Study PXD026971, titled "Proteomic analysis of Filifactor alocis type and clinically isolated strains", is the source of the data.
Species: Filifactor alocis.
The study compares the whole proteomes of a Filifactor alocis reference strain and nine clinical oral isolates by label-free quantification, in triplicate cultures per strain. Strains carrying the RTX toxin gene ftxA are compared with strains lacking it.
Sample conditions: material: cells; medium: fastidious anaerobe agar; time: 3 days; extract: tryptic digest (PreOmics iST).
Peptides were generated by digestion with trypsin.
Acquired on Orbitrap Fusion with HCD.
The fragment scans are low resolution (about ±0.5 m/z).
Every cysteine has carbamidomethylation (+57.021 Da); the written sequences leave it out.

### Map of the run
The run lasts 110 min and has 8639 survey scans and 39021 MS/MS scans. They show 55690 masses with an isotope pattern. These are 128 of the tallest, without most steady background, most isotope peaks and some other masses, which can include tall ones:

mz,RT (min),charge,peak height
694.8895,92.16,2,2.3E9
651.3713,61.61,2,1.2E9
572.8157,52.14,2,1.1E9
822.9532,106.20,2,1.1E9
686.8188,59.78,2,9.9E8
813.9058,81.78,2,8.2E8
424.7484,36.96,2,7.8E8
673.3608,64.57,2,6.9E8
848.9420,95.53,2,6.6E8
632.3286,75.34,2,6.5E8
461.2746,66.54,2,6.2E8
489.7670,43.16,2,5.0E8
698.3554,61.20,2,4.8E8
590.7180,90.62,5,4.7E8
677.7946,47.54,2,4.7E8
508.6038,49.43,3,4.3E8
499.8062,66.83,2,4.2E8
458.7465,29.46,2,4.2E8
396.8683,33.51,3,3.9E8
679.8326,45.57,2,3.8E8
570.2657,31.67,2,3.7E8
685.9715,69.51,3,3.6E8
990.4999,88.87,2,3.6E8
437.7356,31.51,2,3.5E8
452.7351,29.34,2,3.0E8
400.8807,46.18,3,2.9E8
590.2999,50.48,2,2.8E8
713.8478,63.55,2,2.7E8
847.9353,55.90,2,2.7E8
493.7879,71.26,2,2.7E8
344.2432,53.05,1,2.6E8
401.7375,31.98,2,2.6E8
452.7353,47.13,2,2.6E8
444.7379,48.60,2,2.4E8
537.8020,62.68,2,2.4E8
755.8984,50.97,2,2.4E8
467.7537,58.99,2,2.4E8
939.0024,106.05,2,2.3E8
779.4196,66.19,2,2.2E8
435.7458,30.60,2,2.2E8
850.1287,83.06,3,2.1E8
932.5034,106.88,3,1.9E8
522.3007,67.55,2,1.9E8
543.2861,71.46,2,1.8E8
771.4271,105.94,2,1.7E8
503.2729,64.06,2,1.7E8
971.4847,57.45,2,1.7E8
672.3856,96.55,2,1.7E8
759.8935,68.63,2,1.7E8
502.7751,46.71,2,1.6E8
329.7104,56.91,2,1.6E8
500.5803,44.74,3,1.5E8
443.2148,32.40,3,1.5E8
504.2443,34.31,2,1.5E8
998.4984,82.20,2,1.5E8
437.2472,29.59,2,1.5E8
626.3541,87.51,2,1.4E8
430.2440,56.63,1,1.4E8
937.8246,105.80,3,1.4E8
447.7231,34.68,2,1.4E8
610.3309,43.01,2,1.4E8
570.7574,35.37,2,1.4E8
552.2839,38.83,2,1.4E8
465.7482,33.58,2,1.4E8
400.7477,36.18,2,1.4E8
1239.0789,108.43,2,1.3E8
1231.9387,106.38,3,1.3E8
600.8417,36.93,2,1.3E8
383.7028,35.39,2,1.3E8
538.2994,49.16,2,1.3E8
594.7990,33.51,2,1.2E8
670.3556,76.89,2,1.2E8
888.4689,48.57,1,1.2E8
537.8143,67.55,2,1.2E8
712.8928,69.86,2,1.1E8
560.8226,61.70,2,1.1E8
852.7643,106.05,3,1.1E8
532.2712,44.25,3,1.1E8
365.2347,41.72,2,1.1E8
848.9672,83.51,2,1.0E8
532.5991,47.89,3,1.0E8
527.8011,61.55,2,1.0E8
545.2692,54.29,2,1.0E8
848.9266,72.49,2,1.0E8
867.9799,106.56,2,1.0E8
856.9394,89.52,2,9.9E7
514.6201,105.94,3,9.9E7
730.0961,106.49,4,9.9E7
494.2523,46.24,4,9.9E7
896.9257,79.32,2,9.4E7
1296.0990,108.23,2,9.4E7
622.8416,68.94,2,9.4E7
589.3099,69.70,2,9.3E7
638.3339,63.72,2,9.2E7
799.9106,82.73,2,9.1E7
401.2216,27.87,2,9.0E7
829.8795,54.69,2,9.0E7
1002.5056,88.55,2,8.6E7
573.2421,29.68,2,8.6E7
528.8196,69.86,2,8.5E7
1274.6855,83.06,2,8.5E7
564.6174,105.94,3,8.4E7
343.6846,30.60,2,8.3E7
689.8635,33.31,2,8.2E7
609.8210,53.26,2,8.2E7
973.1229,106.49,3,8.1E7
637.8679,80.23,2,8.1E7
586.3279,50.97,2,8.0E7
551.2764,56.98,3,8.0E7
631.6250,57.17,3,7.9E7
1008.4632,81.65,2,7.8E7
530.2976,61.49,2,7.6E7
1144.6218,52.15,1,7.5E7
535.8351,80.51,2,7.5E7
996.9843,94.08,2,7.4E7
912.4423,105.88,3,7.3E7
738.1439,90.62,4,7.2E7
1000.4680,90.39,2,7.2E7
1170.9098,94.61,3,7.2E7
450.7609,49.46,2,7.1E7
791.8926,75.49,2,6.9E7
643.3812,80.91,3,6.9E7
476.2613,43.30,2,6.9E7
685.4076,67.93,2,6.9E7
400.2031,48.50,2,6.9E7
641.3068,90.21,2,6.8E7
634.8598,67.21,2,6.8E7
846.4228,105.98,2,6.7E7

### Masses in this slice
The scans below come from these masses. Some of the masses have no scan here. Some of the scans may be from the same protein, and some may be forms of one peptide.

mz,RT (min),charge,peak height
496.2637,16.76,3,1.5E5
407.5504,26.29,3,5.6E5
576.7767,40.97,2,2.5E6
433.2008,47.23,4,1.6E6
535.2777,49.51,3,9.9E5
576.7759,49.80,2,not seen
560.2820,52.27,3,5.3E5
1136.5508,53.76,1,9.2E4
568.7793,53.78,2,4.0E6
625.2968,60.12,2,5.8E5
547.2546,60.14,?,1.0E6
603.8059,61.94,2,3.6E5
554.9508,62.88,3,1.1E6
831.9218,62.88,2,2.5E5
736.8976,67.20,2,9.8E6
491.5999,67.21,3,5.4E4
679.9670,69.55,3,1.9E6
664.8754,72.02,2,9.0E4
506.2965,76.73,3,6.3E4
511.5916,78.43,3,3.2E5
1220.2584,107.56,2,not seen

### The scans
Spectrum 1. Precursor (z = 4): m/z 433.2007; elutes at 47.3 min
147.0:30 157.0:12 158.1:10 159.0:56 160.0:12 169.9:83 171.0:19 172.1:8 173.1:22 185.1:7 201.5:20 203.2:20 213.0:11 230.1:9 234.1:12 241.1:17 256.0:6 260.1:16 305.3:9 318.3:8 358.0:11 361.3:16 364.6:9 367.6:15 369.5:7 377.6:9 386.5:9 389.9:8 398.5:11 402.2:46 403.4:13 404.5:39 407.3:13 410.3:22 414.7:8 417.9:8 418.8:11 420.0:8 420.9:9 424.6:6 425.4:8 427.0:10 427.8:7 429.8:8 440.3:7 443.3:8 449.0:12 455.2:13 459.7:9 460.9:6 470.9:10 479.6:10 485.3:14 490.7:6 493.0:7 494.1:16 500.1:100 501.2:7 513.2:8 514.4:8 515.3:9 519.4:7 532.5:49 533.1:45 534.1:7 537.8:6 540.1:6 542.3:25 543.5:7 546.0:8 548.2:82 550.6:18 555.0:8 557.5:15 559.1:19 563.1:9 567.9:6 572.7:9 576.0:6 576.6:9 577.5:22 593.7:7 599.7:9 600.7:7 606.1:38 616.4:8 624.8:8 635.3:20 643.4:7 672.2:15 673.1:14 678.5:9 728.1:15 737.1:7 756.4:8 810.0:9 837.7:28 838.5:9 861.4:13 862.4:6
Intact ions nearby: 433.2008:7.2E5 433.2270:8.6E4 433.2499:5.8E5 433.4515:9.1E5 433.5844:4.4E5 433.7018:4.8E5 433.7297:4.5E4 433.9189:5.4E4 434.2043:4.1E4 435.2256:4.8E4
Labelled peaks: no ion series assigned
ID: no peptide assigned

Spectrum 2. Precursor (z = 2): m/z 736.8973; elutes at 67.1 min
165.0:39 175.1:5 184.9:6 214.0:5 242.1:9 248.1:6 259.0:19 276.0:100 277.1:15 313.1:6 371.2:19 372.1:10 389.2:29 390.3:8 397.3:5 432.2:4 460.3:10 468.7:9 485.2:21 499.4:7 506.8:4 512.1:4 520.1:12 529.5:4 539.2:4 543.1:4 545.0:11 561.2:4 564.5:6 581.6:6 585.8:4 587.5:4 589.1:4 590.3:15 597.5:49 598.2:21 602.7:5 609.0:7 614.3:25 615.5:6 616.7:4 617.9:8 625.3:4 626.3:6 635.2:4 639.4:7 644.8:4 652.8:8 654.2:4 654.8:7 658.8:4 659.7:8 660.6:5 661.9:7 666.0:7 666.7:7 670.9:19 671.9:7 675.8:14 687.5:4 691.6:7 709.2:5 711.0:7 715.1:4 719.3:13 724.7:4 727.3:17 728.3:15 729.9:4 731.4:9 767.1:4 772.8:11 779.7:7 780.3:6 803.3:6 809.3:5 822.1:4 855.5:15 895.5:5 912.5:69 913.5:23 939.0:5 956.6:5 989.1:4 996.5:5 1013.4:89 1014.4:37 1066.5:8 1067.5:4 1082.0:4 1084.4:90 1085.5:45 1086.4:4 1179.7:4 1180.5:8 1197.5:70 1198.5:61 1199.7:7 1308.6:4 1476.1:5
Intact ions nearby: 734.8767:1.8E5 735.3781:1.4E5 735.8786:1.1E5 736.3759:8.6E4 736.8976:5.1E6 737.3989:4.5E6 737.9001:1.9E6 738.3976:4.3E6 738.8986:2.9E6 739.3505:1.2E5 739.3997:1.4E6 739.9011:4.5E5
Labelled peaks:
* 276.0 = b2
* 1084.4 = y10
* 1013.4 = y9
* 1197.5 = y11
* 912.5 = y8
* 1198.5 = y11+i
* 1085.5 = y10+i
* 1014.4 = y9+i
* 389.2 = b3
* 614.3 = y5
* 913.5 = y8+i
* 485.2 = y4
* 259.0 = b2-NH3
* 371.2 = y3 or b3-H2O
* 727.3 = y6
* 855.5 = y7
* 590.3 = a6 or y11-H2O^2
* 460.3 = b4
* 390.3 = b3+i
* 1180.5 = y11-NH3
* 1066.5 = y10-H2O
* 615.5 = y5+i
* 248.1 = a2
* 175.1 = y1
* 996.5 = y9-NH3
* 895.5 = y8-NH3
* 1308.6 = y12-NH3
* 432.2 = a4
* 561.2 = b5
ID: FQLATGQLENPVR
Conf.: 0.99

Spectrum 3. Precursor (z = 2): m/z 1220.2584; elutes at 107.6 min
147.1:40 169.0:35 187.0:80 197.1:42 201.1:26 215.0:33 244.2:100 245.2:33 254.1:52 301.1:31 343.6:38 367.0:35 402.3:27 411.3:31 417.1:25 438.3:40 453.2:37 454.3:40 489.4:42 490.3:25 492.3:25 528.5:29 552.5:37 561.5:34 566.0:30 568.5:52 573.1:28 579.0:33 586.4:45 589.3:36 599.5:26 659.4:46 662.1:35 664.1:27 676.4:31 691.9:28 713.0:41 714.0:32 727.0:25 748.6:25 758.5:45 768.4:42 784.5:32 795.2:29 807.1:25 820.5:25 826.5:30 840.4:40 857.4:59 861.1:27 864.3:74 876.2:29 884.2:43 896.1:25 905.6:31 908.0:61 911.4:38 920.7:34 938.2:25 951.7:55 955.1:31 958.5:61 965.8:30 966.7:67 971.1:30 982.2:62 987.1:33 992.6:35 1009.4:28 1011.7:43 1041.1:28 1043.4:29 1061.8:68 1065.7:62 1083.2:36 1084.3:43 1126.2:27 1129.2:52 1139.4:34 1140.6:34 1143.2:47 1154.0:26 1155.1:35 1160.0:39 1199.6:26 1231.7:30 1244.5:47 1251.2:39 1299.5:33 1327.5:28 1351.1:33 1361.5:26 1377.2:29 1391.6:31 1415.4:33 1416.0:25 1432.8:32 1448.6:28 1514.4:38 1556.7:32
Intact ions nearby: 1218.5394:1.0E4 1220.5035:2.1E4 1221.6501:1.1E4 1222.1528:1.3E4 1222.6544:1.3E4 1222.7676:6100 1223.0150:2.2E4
Labelled peaks: no ion series assigned
ID: no reliable match

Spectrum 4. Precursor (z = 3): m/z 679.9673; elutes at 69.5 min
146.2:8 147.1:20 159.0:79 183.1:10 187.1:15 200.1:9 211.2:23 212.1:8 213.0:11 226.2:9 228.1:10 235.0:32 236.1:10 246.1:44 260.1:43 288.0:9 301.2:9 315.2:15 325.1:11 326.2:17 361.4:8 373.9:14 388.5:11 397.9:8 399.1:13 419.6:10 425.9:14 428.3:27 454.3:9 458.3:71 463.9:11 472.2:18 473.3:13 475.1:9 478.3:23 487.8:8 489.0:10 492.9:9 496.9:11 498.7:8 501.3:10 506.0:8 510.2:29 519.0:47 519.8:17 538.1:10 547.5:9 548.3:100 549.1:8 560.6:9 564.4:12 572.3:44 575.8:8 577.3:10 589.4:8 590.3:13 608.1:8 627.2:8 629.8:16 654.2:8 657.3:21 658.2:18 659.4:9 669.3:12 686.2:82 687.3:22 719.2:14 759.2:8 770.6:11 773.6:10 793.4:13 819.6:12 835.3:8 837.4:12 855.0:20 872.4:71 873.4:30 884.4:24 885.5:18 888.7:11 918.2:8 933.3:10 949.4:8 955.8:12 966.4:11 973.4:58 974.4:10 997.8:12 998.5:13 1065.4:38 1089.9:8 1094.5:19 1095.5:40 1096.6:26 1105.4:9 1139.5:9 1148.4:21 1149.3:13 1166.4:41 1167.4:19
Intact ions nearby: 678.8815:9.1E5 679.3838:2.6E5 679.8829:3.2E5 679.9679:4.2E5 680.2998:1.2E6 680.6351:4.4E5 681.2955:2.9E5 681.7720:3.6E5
Labelled peaks: no ion series assigned
ID: unassigned

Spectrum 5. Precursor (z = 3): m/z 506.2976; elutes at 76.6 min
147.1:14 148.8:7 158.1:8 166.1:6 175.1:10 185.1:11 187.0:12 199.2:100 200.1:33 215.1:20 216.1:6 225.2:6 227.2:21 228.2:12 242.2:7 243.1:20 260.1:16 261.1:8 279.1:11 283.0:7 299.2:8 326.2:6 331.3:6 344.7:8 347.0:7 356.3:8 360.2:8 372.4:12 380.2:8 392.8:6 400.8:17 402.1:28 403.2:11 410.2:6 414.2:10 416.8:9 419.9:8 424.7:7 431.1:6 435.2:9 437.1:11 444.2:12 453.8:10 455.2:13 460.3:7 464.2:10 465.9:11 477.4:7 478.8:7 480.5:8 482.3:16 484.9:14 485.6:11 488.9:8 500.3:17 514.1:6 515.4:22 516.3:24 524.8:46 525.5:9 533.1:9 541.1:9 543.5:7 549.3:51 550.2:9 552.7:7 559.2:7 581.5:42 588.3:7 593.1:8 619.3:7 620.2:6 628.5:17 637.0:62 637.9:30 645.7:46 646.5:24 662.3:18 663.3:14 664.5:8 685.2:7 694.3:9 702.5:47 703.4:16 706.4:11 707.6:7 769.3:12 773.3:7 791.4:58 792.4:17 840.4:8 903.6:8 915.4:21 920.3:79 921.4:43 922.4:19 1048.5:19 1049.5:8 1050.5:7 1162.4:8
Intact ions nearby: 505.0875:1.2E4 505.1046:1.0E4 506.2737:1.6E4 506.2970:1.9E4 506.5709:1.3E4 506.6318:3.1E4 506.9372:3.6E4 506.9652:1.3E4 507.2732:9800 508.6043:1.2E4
Labelled peaks:
* 199.2 = a2
* 920.3 = y7
* 791.4 = y6
* 549.3 = y4
* 702.5 = y11^2
* 524.8 = y8^2
* 645.7 = y10^2
* 921.4 = y7+i
* 581.5 = y9^2
* 402.1 = y3
* 227.2 = b2
* 1048.5 = y8
* 662.3 = y5
* 500.3 = parent-H2O^3
* 792.4 = y6+i
* 484.9 = b8^2
* 175.1 = y1
* 550.2 = y4+i
* 299.2 = b5^2
* 158.1 = y1-NH3
* 1049.5 = y8+i
* 773.3 = y6-H2O
ID: IIELKEELFNLR
Conf.: 0.99

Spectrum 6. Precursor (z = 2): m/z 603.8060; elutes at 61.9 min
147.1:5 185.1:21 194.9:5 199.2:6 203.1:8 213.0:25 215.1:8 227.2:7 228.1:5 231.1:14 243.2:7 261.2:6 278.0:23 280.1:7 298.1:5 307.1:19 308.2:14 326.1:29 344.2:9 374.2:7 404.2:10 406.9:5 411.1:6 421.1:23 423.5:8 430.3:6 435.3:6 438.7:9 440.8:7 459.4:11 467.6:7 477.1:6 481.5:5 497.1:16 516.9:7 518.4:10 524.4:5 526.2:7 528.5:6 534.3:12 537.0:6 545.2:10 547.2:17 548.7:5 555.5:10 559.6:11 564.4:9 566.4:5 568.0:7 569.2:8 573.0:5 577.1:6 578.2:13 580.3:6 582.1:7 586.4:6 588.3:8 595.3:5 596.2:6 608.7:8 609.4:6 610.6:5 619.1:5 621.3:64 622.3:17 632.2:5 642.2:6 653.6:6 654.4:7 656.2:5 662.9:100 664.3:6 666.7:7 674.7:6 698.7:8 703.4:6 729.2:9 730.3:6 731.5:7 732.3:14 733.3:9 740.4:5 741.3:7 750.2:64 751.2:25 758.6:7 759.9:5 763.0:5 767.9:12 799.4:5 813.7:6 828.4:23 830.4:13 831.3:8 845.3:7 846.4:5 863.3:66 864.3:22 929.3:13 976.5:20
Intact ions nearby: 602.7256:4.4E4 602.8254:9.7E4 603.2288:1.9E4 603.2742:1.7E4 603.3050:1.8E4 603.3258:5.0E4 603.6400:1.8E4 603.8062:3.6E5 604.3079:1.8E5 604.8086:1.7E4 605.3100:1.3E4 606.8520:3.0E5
Labelled peaks:
* 863.3 = y7
* 750.2 = y6
* 621.3 = y5
* 326.1 = b3-H2O
* 213.0 = b2-H2O
* 751.2 = y6+i
* 421.1 = y3
* 864.3 = y7+i
* 976.5 = y8
* 307.1 = y2
* 622.3 = y5+i
* 732.3 = y6-H2O
* 231.1 = b2
* 534.3 = y4
* 344.2 = b3
* 203.1 = a2
* 586.4 = b5
* 147.1 = y1
ID: ETILESLNCK
Conf.: 0.99

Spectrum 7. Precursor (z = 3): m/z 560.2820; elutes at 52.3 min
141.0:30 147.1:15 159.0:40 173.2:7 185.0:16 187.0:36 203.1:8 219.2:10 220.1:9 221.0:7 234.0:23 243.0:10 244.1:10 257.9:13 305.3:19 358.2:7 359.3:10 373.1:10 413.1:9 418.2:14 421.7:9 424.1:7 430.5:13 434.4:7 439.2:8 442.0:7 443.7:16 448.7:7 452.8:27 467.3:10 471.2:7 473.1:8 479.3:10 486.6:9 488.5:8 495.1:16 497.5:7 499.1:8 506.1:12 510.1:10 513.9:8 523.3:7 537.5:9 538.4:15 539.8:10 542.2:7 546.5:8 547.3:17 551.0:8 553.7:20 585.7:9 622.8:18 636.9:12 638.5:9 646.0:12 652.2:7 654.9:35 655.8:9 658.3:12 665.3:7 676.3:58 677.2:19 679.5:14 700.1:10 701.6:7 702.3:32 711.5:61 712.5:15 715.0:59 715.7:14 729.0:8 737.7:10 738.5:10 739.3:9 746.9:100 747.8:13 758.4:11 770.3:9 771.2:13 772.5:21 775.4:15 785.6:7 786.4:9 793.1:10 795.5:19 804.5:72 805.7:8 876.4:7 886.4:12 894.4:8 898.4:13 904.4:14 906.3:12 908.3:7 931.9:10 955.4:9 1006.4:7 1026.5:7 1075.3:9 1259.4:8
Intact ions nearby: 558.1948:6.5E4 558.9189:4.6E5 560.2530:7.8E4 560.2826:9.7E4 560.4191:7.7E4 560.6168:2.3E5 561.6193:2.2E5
Labelled peaks:
* 746.9 = y13^2
* 804.5 = y14^2
* 711.5 = y12^2
* 676.3 = y6
* 159.0 = a2
* 187.0 = b2
* 654.9 = y11^2
* 702.3 = y12-H2O^2
* 452.8 = b8^2
* 234.0 = y2
* 677.2 = y6+i
* 305.3 = y3
* 547.3 = y5
* 443.7 = b8-H2O^2
* 147.1 = y1
* 775.4 = y7
* 418.2 = y4
* 904.4 = b8
* 658.3 = y6-H2O
* 439.2 = y8^2
* 1006.4 = y9-NH3
* 876.4 = y8
ID: ADALREM[Oxidation]TVEELASK
Conf.: 0.99

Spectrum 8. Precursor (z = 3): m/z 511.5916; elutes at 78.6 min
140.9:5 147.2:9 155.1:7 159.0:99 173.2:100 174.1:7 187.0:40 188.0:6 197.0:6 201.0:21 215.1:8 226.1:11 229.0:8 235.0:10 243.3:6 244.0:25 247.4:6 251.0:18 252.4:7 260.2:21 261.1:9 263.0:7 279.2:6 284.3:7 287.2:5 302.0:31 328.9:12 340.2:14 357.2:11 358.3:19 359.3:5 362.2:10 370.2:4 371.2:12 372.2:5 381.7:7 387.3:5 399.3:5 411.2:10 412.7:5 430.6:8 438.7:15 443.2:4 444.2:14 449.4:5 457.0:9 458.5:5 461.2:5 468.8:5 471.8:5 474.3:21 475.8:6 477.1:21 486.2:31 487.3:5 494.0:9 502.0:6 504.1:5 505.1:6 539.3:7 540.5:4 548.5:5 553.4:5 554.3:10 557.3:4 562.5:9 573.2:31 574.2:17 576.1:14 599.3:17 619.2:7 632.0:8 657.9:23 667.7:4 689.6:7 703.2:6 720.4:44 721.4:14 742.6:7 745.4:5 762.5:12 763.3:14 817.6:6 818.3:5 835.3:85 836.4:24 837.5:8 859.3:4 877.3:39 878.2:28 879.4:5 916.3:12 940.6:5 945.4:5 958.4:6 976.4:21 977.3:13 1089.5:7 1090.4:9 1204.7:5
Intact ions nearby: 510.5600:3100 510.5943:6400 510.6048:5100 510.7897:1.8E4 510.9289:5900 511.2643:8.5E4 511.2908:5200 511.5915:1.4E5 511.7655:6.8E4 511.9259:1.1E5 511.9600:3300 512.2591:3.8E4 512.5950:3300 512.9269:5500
Labelled peaks:
* 173.2 = a2
* 877.3 = y7
* 486.2 = y4
* 878.2 = y7+i
* 657.9 = y11-H2O^2
* 976.4 = y8
* 201.0 = b2
* 599.3 = y5
* 444.2 = b4
* 977.3 = y8+i
* 371.2 = y3
* 328.9 = b6^2 or b3
* 147.2 = y1
* 1089.5 = y9
* 539.3 = b5-H2O
* 381.7 = y6^2
* 958.4 = y8-H2O
* 487.3 = y4+i
* 1204.7 = y10
* 557.3 = b5
* 859.3 = y7-H2O
ID: TVQDIVDYIDSHK
Conf.: 0.99

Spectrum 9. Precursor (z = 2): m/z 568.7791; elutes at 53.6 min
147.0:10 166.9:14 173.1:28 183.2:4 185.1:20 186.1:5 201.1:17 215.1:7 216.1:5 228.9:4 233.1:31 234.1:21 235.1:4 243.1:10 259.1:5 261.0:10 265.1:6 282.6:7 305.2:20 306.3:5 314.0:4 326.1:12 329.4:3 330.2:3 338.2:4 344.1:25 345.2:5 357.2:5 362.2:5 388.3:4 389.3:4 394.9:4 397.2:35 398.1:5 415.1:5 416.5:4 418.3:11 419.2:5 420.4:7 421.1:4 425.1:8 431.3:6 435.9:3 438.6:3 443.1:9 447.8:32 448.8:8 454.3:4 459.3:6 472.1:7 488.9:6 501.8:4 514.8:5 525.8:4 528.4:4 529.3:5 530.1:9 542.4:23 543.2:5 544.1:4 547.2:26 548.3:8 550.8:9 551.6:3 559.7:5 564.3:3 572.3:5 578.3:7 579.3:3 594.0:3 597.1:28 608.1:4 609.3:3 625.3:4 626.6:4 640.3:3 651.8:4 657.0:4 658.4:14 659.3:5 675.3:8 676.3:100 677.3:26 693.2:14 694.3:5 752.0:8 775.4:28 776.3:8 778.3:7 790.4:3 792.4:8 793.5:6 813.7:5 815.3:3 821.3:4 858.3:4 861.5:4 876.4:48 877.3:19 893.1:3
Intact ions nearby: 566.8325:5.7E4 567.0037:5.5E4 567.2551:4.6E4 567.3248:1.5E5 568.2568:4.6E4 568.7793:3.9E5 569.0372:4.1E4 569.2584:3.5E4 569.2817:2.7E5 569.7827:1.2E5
Compared with scan 7, this peptide measures about 542.28 Da lighter. The peaks in common include scan 7's y1, y2, y3, y4, y5, y6, y7 and y8.
Labelled peaks:
* 676.3 = y6
* 876.4 = y8
* 233.1 = a2
* 775.4 = y7
* 677.3 = y6+i
* 547.2 = y5
* 344.1 = b3-H2O
* 234.1 = y2
* 305.2 = y3
* 877.3 = y8+i
* 658.4 = y6-H2O
* 418.3 = y4
* 147.0 = y1
* 243.1 = b2-H2O
* 261.0 = b2
* 443.1 = b4-H2O
* 776.3 = y7+i
* 548.3 = y5+i
* 529.3 = y5-H2O
ID: EMTVEELASK
Conf.: 0.99

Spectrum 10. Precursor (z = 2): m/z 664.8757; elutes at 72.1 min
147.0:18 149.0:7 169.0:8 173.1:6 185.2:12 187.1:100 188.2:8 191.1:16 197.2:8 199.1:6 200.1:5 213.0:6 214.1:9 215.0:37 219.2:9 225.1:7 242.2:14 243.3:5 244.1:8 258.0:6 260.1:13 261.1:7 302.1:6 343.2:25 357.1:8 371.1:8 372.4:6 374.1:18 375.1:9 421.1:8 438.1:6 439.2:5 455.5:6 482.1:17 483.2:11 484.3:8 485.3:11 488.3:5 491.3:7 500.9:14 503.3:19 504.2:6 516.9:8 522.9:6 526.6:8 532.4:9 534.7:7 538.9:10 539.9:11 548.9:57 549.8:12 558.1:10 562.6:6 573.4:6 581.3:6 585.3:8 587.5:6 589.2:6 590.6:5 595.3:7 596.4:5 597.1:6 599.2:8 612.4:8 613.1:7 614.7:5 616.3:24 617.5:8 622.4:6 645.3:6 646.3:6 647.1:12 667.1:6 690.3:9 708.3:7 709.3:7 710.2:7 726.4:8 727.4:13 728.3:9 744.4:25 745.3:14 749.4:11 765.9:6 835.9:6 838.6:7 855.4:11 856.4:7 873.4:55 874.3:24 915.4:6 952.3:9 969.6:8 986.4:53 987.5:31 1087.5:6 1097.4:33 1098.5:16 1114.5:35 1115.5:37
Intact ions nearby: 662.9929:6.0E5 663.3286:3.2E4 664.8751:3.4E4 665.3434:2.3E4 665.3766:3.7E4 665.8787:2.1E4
Labelled peaks:
* 187.1 = a2
* 548.9 = y9-H2O^2
* 873.4 = y7
* 986.4 = y8
* 215.0 = b2
* 1114.5 = y9
* 987.5 = y8+i
* 744.4 = y6
* 343.2 = b3
* 874.3 = y7+i
* 616.3 = y5
* 503.3 = y4
* 374.1 = y3
* 147.0 = y1
* 242.2 = y2-H2O
* 745.3 = y6+i
* 727.4 = y6-NH3
* 260.1 = y2
* 855.4 = y7-H2O
* 585.3 = b5
* 726.4 = y6-H2O
* 197.2 = b2-H2O
* 357.1 = y3-NH3
* 504.2 = y4+i
ID: TLQLEQLENLK
Conf.: 0.99

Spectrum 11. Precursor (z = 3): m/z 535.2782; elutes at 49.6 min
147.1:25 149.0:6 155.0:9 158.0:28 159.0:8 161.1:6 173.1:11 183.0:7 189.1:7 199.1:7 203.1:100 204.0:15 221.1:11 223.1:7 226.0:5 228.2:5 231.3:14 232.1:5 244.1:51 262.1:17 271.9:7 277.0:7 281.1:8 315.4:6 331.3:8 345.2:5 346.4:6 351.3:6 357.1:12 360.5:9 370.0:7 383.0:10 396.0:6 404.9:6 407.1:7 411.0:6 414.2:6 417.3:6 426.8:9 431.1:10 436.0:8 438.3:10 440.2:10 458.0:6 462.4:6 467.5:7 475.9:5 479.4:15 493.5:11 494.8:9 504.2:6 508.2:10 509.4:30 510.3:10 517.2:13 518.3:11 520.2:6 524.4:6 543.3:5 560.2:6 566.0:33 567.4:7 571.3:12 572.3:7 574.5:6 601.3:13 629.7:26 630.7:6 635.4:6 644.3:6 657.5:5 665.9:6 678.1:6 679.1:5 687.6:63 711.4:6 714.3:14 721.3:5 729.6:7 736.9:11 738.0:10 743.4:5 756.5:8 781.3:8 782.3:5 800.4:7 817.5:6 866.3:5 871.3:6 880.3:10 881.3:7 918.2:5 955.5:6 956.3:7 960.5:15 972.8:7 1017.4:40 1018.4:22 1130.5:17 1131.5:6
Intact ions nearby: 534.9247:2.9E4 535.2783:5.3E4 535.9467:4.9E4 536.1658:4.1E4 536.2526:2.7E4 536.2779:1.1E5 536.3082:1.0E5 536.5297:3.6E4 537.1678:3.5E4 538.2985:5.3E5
Labelled peaks: no ion series assigned
ID: no confident match

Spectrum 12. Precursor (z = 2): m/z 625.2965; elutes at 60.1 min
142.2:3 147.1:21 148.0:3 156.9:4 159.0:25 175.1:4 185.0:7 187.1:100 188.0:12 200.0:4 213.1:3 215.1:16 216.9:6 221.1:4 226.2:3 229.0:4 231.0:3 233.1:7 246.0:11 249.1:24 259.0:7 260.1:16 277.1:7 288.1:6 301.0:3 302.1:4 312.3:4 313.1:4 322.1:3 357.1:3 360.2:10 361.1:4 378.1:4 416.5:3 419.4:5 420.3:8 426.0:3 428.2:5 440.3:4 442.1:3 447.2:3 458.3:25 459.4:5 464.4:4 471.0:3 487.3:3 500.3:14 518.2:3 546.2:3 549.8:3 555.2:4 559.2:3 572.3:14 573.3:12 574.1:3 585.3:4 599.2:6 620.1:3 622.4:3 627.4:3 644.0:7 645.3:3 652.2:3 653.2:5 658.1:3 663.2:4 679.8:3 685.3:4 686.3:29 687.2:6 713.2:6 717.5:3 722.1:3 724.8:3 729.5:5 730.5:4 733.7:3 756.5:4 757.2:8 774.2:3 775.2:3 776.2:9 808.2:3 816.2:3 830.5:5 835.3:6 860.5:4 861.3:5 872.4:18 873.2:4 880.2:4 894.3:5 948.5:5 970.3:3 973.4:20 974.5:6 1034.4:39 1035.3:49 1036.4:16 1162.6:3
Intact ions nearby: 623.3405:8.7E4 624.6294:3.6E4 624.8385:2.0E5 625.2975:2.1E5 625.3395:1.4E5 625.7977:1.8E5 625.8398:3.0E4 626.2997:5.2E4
Labelled peaks: no ion series assigned
ID: unassigned

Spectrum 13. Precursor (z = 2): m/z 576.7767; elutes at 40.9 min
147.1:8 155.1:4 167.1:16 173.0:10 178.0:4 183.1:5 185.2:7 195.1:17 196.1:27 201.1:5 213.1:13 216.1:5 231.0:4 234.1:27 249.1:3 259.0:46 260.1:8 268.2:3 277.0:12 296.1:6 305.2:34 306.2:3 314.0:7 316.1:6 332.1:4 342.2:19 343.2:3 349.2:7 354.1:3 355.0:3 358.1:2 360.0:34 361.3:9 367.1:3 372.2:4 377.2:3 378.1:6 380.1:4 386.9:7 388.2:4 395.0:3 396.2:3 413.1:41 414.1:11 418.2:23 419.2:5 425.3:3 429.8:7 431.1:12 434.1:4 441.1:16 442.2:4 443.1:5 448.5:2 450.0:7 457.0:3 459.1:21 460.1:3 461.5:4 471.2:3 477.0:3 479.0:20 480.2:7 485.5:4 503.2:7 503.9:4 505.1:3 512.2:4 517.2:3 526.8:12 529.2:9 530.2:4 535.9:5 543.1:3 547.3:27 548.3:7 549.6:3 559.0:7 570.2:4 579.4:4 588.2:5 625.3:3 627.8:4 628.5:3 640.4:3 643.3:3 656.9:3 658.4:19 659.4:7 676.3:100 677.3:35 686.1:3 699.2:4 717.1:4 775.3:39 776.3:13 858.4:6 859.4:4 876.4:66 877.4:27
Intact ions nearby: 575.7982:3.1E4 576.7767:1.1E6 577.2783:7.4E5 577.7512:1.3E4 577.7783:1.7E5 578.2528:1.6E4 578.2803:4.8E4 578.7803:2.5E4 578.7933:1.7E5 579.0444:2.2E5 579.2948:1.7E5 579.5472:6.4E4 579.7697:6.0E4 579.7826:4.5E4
Relative to scan 9, this peptide measures about 16.00 Da heavier. Recurring here: that scan's y1, y2, y3, y4, y5, y6, y7 and y8. Shifted by that mass: scan 9's b2 to 277.0.
Labelled peaks:
* 676.3 = y6
* 876.4 = y8
* 259.0 = b2-H2O
* 775.3 = y7
* 677.3 = y6+i
* 305.2 = y3
* 360.0 = b3-H2O
* 877.4 = y8+i
* 547.3 = y5
* 234.1 = y2
* 418.2 = y4
* 459.1 = b4-H2O
* 658.4 = y6-H2O
* 776.3 = y7+i
* 277.0 = b2
* 529.2 = y5-H2O
* 147.1 = y1
* 659.4 = y6-H2O+i
* 548.3 = y5+i
* 378.1 = b3
* 858.4 = y8-H2O
* 216.1 = y2-H2O
* 588.2 = b5-H2O
* 419.2 = y4+i
* 249.1 = a2
* 460.1 = b4-H2O+i
ID: EM[Oxidation]TVEELASK
Conf.: 0.99

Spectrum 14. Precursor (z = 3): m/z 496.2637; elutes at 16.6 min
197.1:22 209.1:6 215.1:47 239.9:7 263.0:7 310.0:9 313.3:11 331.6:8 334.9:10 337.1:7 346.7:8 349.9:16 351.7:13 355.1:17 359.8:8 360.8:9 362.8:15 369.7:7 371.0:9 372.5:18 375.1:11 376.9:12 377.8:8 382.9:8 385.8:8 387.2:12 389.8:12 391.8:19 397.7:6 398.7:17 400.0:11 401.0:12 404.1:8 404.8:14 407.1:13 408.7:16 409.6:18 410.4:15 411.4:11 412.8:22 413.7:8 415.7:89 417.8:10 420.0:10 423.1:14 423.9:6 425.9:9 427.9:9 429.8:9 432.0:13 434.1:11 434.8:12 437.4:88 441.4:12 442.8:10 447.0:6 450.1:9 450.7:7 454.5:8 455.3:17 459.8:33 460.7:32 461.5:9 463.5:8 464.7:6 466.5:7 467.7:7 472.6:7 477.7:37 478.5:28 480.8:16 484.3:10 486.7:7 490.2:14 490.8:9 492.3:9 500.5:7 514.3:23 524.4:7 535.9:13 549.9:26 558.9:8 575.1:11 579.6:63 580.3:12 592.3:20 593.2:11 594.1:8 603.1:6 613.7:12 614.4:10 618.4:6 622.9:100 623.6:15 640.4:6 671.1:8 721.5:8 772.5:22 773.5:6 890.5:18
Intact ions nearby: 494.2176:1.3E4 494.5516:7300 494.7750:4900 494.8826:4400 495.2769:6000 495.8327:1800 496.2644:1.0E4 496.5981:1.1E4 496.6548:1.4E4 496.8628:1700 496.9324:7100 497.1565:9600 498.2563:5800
Labelled peaks: no ion series assigned
ID: unknown

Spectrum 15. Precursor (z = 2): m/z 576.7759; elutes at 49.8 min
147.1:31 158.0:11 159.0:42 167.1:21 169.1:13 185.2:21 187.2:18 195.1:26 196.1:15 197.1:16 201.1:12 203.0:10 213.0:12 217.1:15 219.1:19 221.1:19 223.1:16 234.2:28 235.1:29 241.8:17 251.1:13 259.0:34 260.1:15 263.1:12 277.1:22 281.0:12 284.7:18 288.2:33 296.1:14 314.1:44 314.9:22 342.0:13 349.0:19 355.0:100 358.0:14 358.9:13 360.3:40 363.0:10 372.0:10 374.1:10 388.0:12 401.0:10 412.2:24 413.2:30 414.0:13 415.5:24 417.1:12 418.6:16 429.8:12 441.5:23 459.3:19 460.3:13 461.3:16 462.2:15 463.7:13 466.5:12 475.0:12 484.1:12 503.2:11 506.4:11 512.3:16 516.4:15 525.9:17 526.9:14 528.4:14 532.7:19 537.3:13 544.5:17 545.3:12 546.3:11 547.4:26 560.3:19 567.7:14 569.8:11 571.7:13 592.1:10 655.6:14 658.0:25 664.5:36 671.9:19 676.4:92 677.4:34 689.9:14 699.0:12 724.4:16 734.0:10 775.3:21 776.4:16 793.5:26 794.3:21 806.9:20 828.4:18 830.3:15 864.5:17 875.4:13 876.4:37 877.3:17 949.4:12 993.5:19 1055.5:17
Same precursor as scan 13, but 9 min later. The peaks in common include that scan's b2, y1, y2, y5, y6, y7 and y8.
Labelled peaks:
* 676.4 = y6
* 360.3 = b3-H2O
* 876.4 = y8
* 677.4 = y6+i
* 259.0 = b2-H2O
* 288.2 = y3-NH3
* 147.1 = y1
* 234.2 = y2
* 547.4 = y5
* 277.1 = b2
* 775.3 = y7
* 459.3 = b4-H2O
* 877.3 = y8+i
* 567.7 = parent-H2O^2
ID: EM[Oxidation]TVEELASK
Conf.: 0.99

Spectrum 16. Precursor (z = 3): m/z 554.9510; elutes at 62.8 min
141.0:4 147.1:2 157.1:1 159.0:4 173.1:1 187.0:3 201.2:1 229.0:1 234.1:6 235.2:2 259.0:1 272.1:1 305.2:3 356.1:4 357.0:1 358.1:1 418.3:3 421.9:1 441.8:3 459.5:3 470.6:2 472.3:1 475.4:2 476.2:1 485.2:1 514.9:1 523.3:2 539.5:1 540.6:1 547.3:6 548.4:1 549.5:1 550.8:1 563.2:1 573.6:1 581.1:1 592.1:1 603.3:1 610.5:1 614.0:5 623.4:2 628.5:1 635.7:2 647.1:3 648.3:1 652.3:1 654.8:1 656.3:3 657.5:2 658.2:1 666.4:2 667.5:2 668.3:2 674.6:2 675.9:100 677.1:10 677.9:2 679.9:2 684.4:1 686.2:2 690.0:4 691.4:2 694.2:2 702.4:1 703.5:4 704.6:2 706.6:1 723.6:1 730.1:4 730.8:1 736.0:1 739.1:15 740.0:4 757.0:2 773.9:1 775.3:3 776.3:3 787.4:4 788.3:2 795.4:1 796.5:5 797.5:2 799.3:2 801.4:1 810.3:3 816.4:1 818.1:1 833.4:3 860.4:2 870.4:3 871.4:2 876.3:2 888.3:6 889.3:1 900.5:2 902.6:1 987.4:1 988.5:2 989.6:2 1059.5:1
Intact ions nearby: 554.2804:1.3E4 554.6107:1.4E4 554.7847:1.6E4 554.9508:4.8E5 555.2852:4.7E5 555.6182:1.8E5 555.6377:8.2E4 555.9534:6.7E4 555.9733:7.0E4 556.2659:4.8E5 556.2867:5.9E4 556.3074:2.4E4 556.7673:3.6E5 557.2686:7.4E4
Compared with scan 7, this peptide measures about 15.99 Da lighter. Shared peaks include that scan's b2, y2, y3, y4, y5, y6 and y7. Shifted by that mass, divided by the ion's charge: scan 7's b8 to 888.3, y11^2 to 647.1, y12^2 to 703.5, y13^2 to 739.1, y14^2 to 796.5.
Labelled peaks:
* 675.9 = y6
* 739.1 = y13^2
* 547.3 = y5
* 888.3 = b8
* 234.1 = y2
* 796.5 = y14^2
* 159.0 = a2
* 787.4 = b7
* 703.5 = y12^2
* 187.0 = b2
* 870.4 = b8-H2O
* 775.3 = y7
* 647.1 = y11^2
* 656.3 = b6
* 418.3 = y4
* 305.2 = y3
* 788.3 = b7+i
* 548.4 = y5+i
* 889.3 = b8+i
ID: ADALREMTVEELASK
Conf.: 0.99

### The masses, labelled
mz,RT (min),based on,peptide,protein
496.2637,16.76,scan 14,unlabelled,-
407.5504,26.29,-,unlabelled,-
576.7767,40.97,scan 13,EM[Oxidation]TVEELASK,rpmC
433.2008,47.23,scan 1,unlabelled,-
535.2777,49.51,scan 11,unlabelled,-
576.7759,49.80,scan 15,EM[Oxidation]TVEELASK,rpmC
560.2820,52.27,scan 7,ADALREM[Oxidation]TVEELASK,rpmC
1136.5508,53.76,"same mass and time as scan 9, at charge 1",EMTVEELASK,rpmC
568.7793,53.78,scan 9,EMTVEELASK,rpmC
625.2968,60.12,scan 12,unlabelled,-
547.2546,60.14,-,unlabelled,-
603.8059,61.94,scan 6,ETILESLNCK,acpP
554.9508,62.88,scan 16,ADALREMTVEELASK,rpmC
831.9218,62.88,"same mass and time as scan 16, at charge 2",ADALREMTVEELASK,rpmC
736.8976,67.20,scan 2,FQLATGQLENPVR,rpmC
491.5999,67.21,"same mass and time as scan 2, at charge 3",FQLATGQLENPVR,rpmC
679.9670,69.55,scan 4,unlabelled,-
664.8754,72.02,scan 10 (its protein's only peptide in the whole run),TLQLEQLENLK,rsmI (rests on one peptide)
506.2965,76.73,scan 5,IIELKEELFNLR,rpmC
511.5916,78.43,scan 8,TVQDIVDYIDSHK,acpP
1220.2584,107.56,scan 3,unlabelled,-

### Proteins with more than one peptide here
- Scans 2, 5, 7, 9, 13, 15 and 16: 4 peptides of Large ribosomal subunit protein uL29 (rpmC, D6GQ64). These scans cover residues 3-42 of its 63 residues.
- Scans 6 and 8: 2 peptides of Acyl carrier protein (acpP, D6GQG4). These scans cover residues 8-17 and 63-75 of its 75 residues.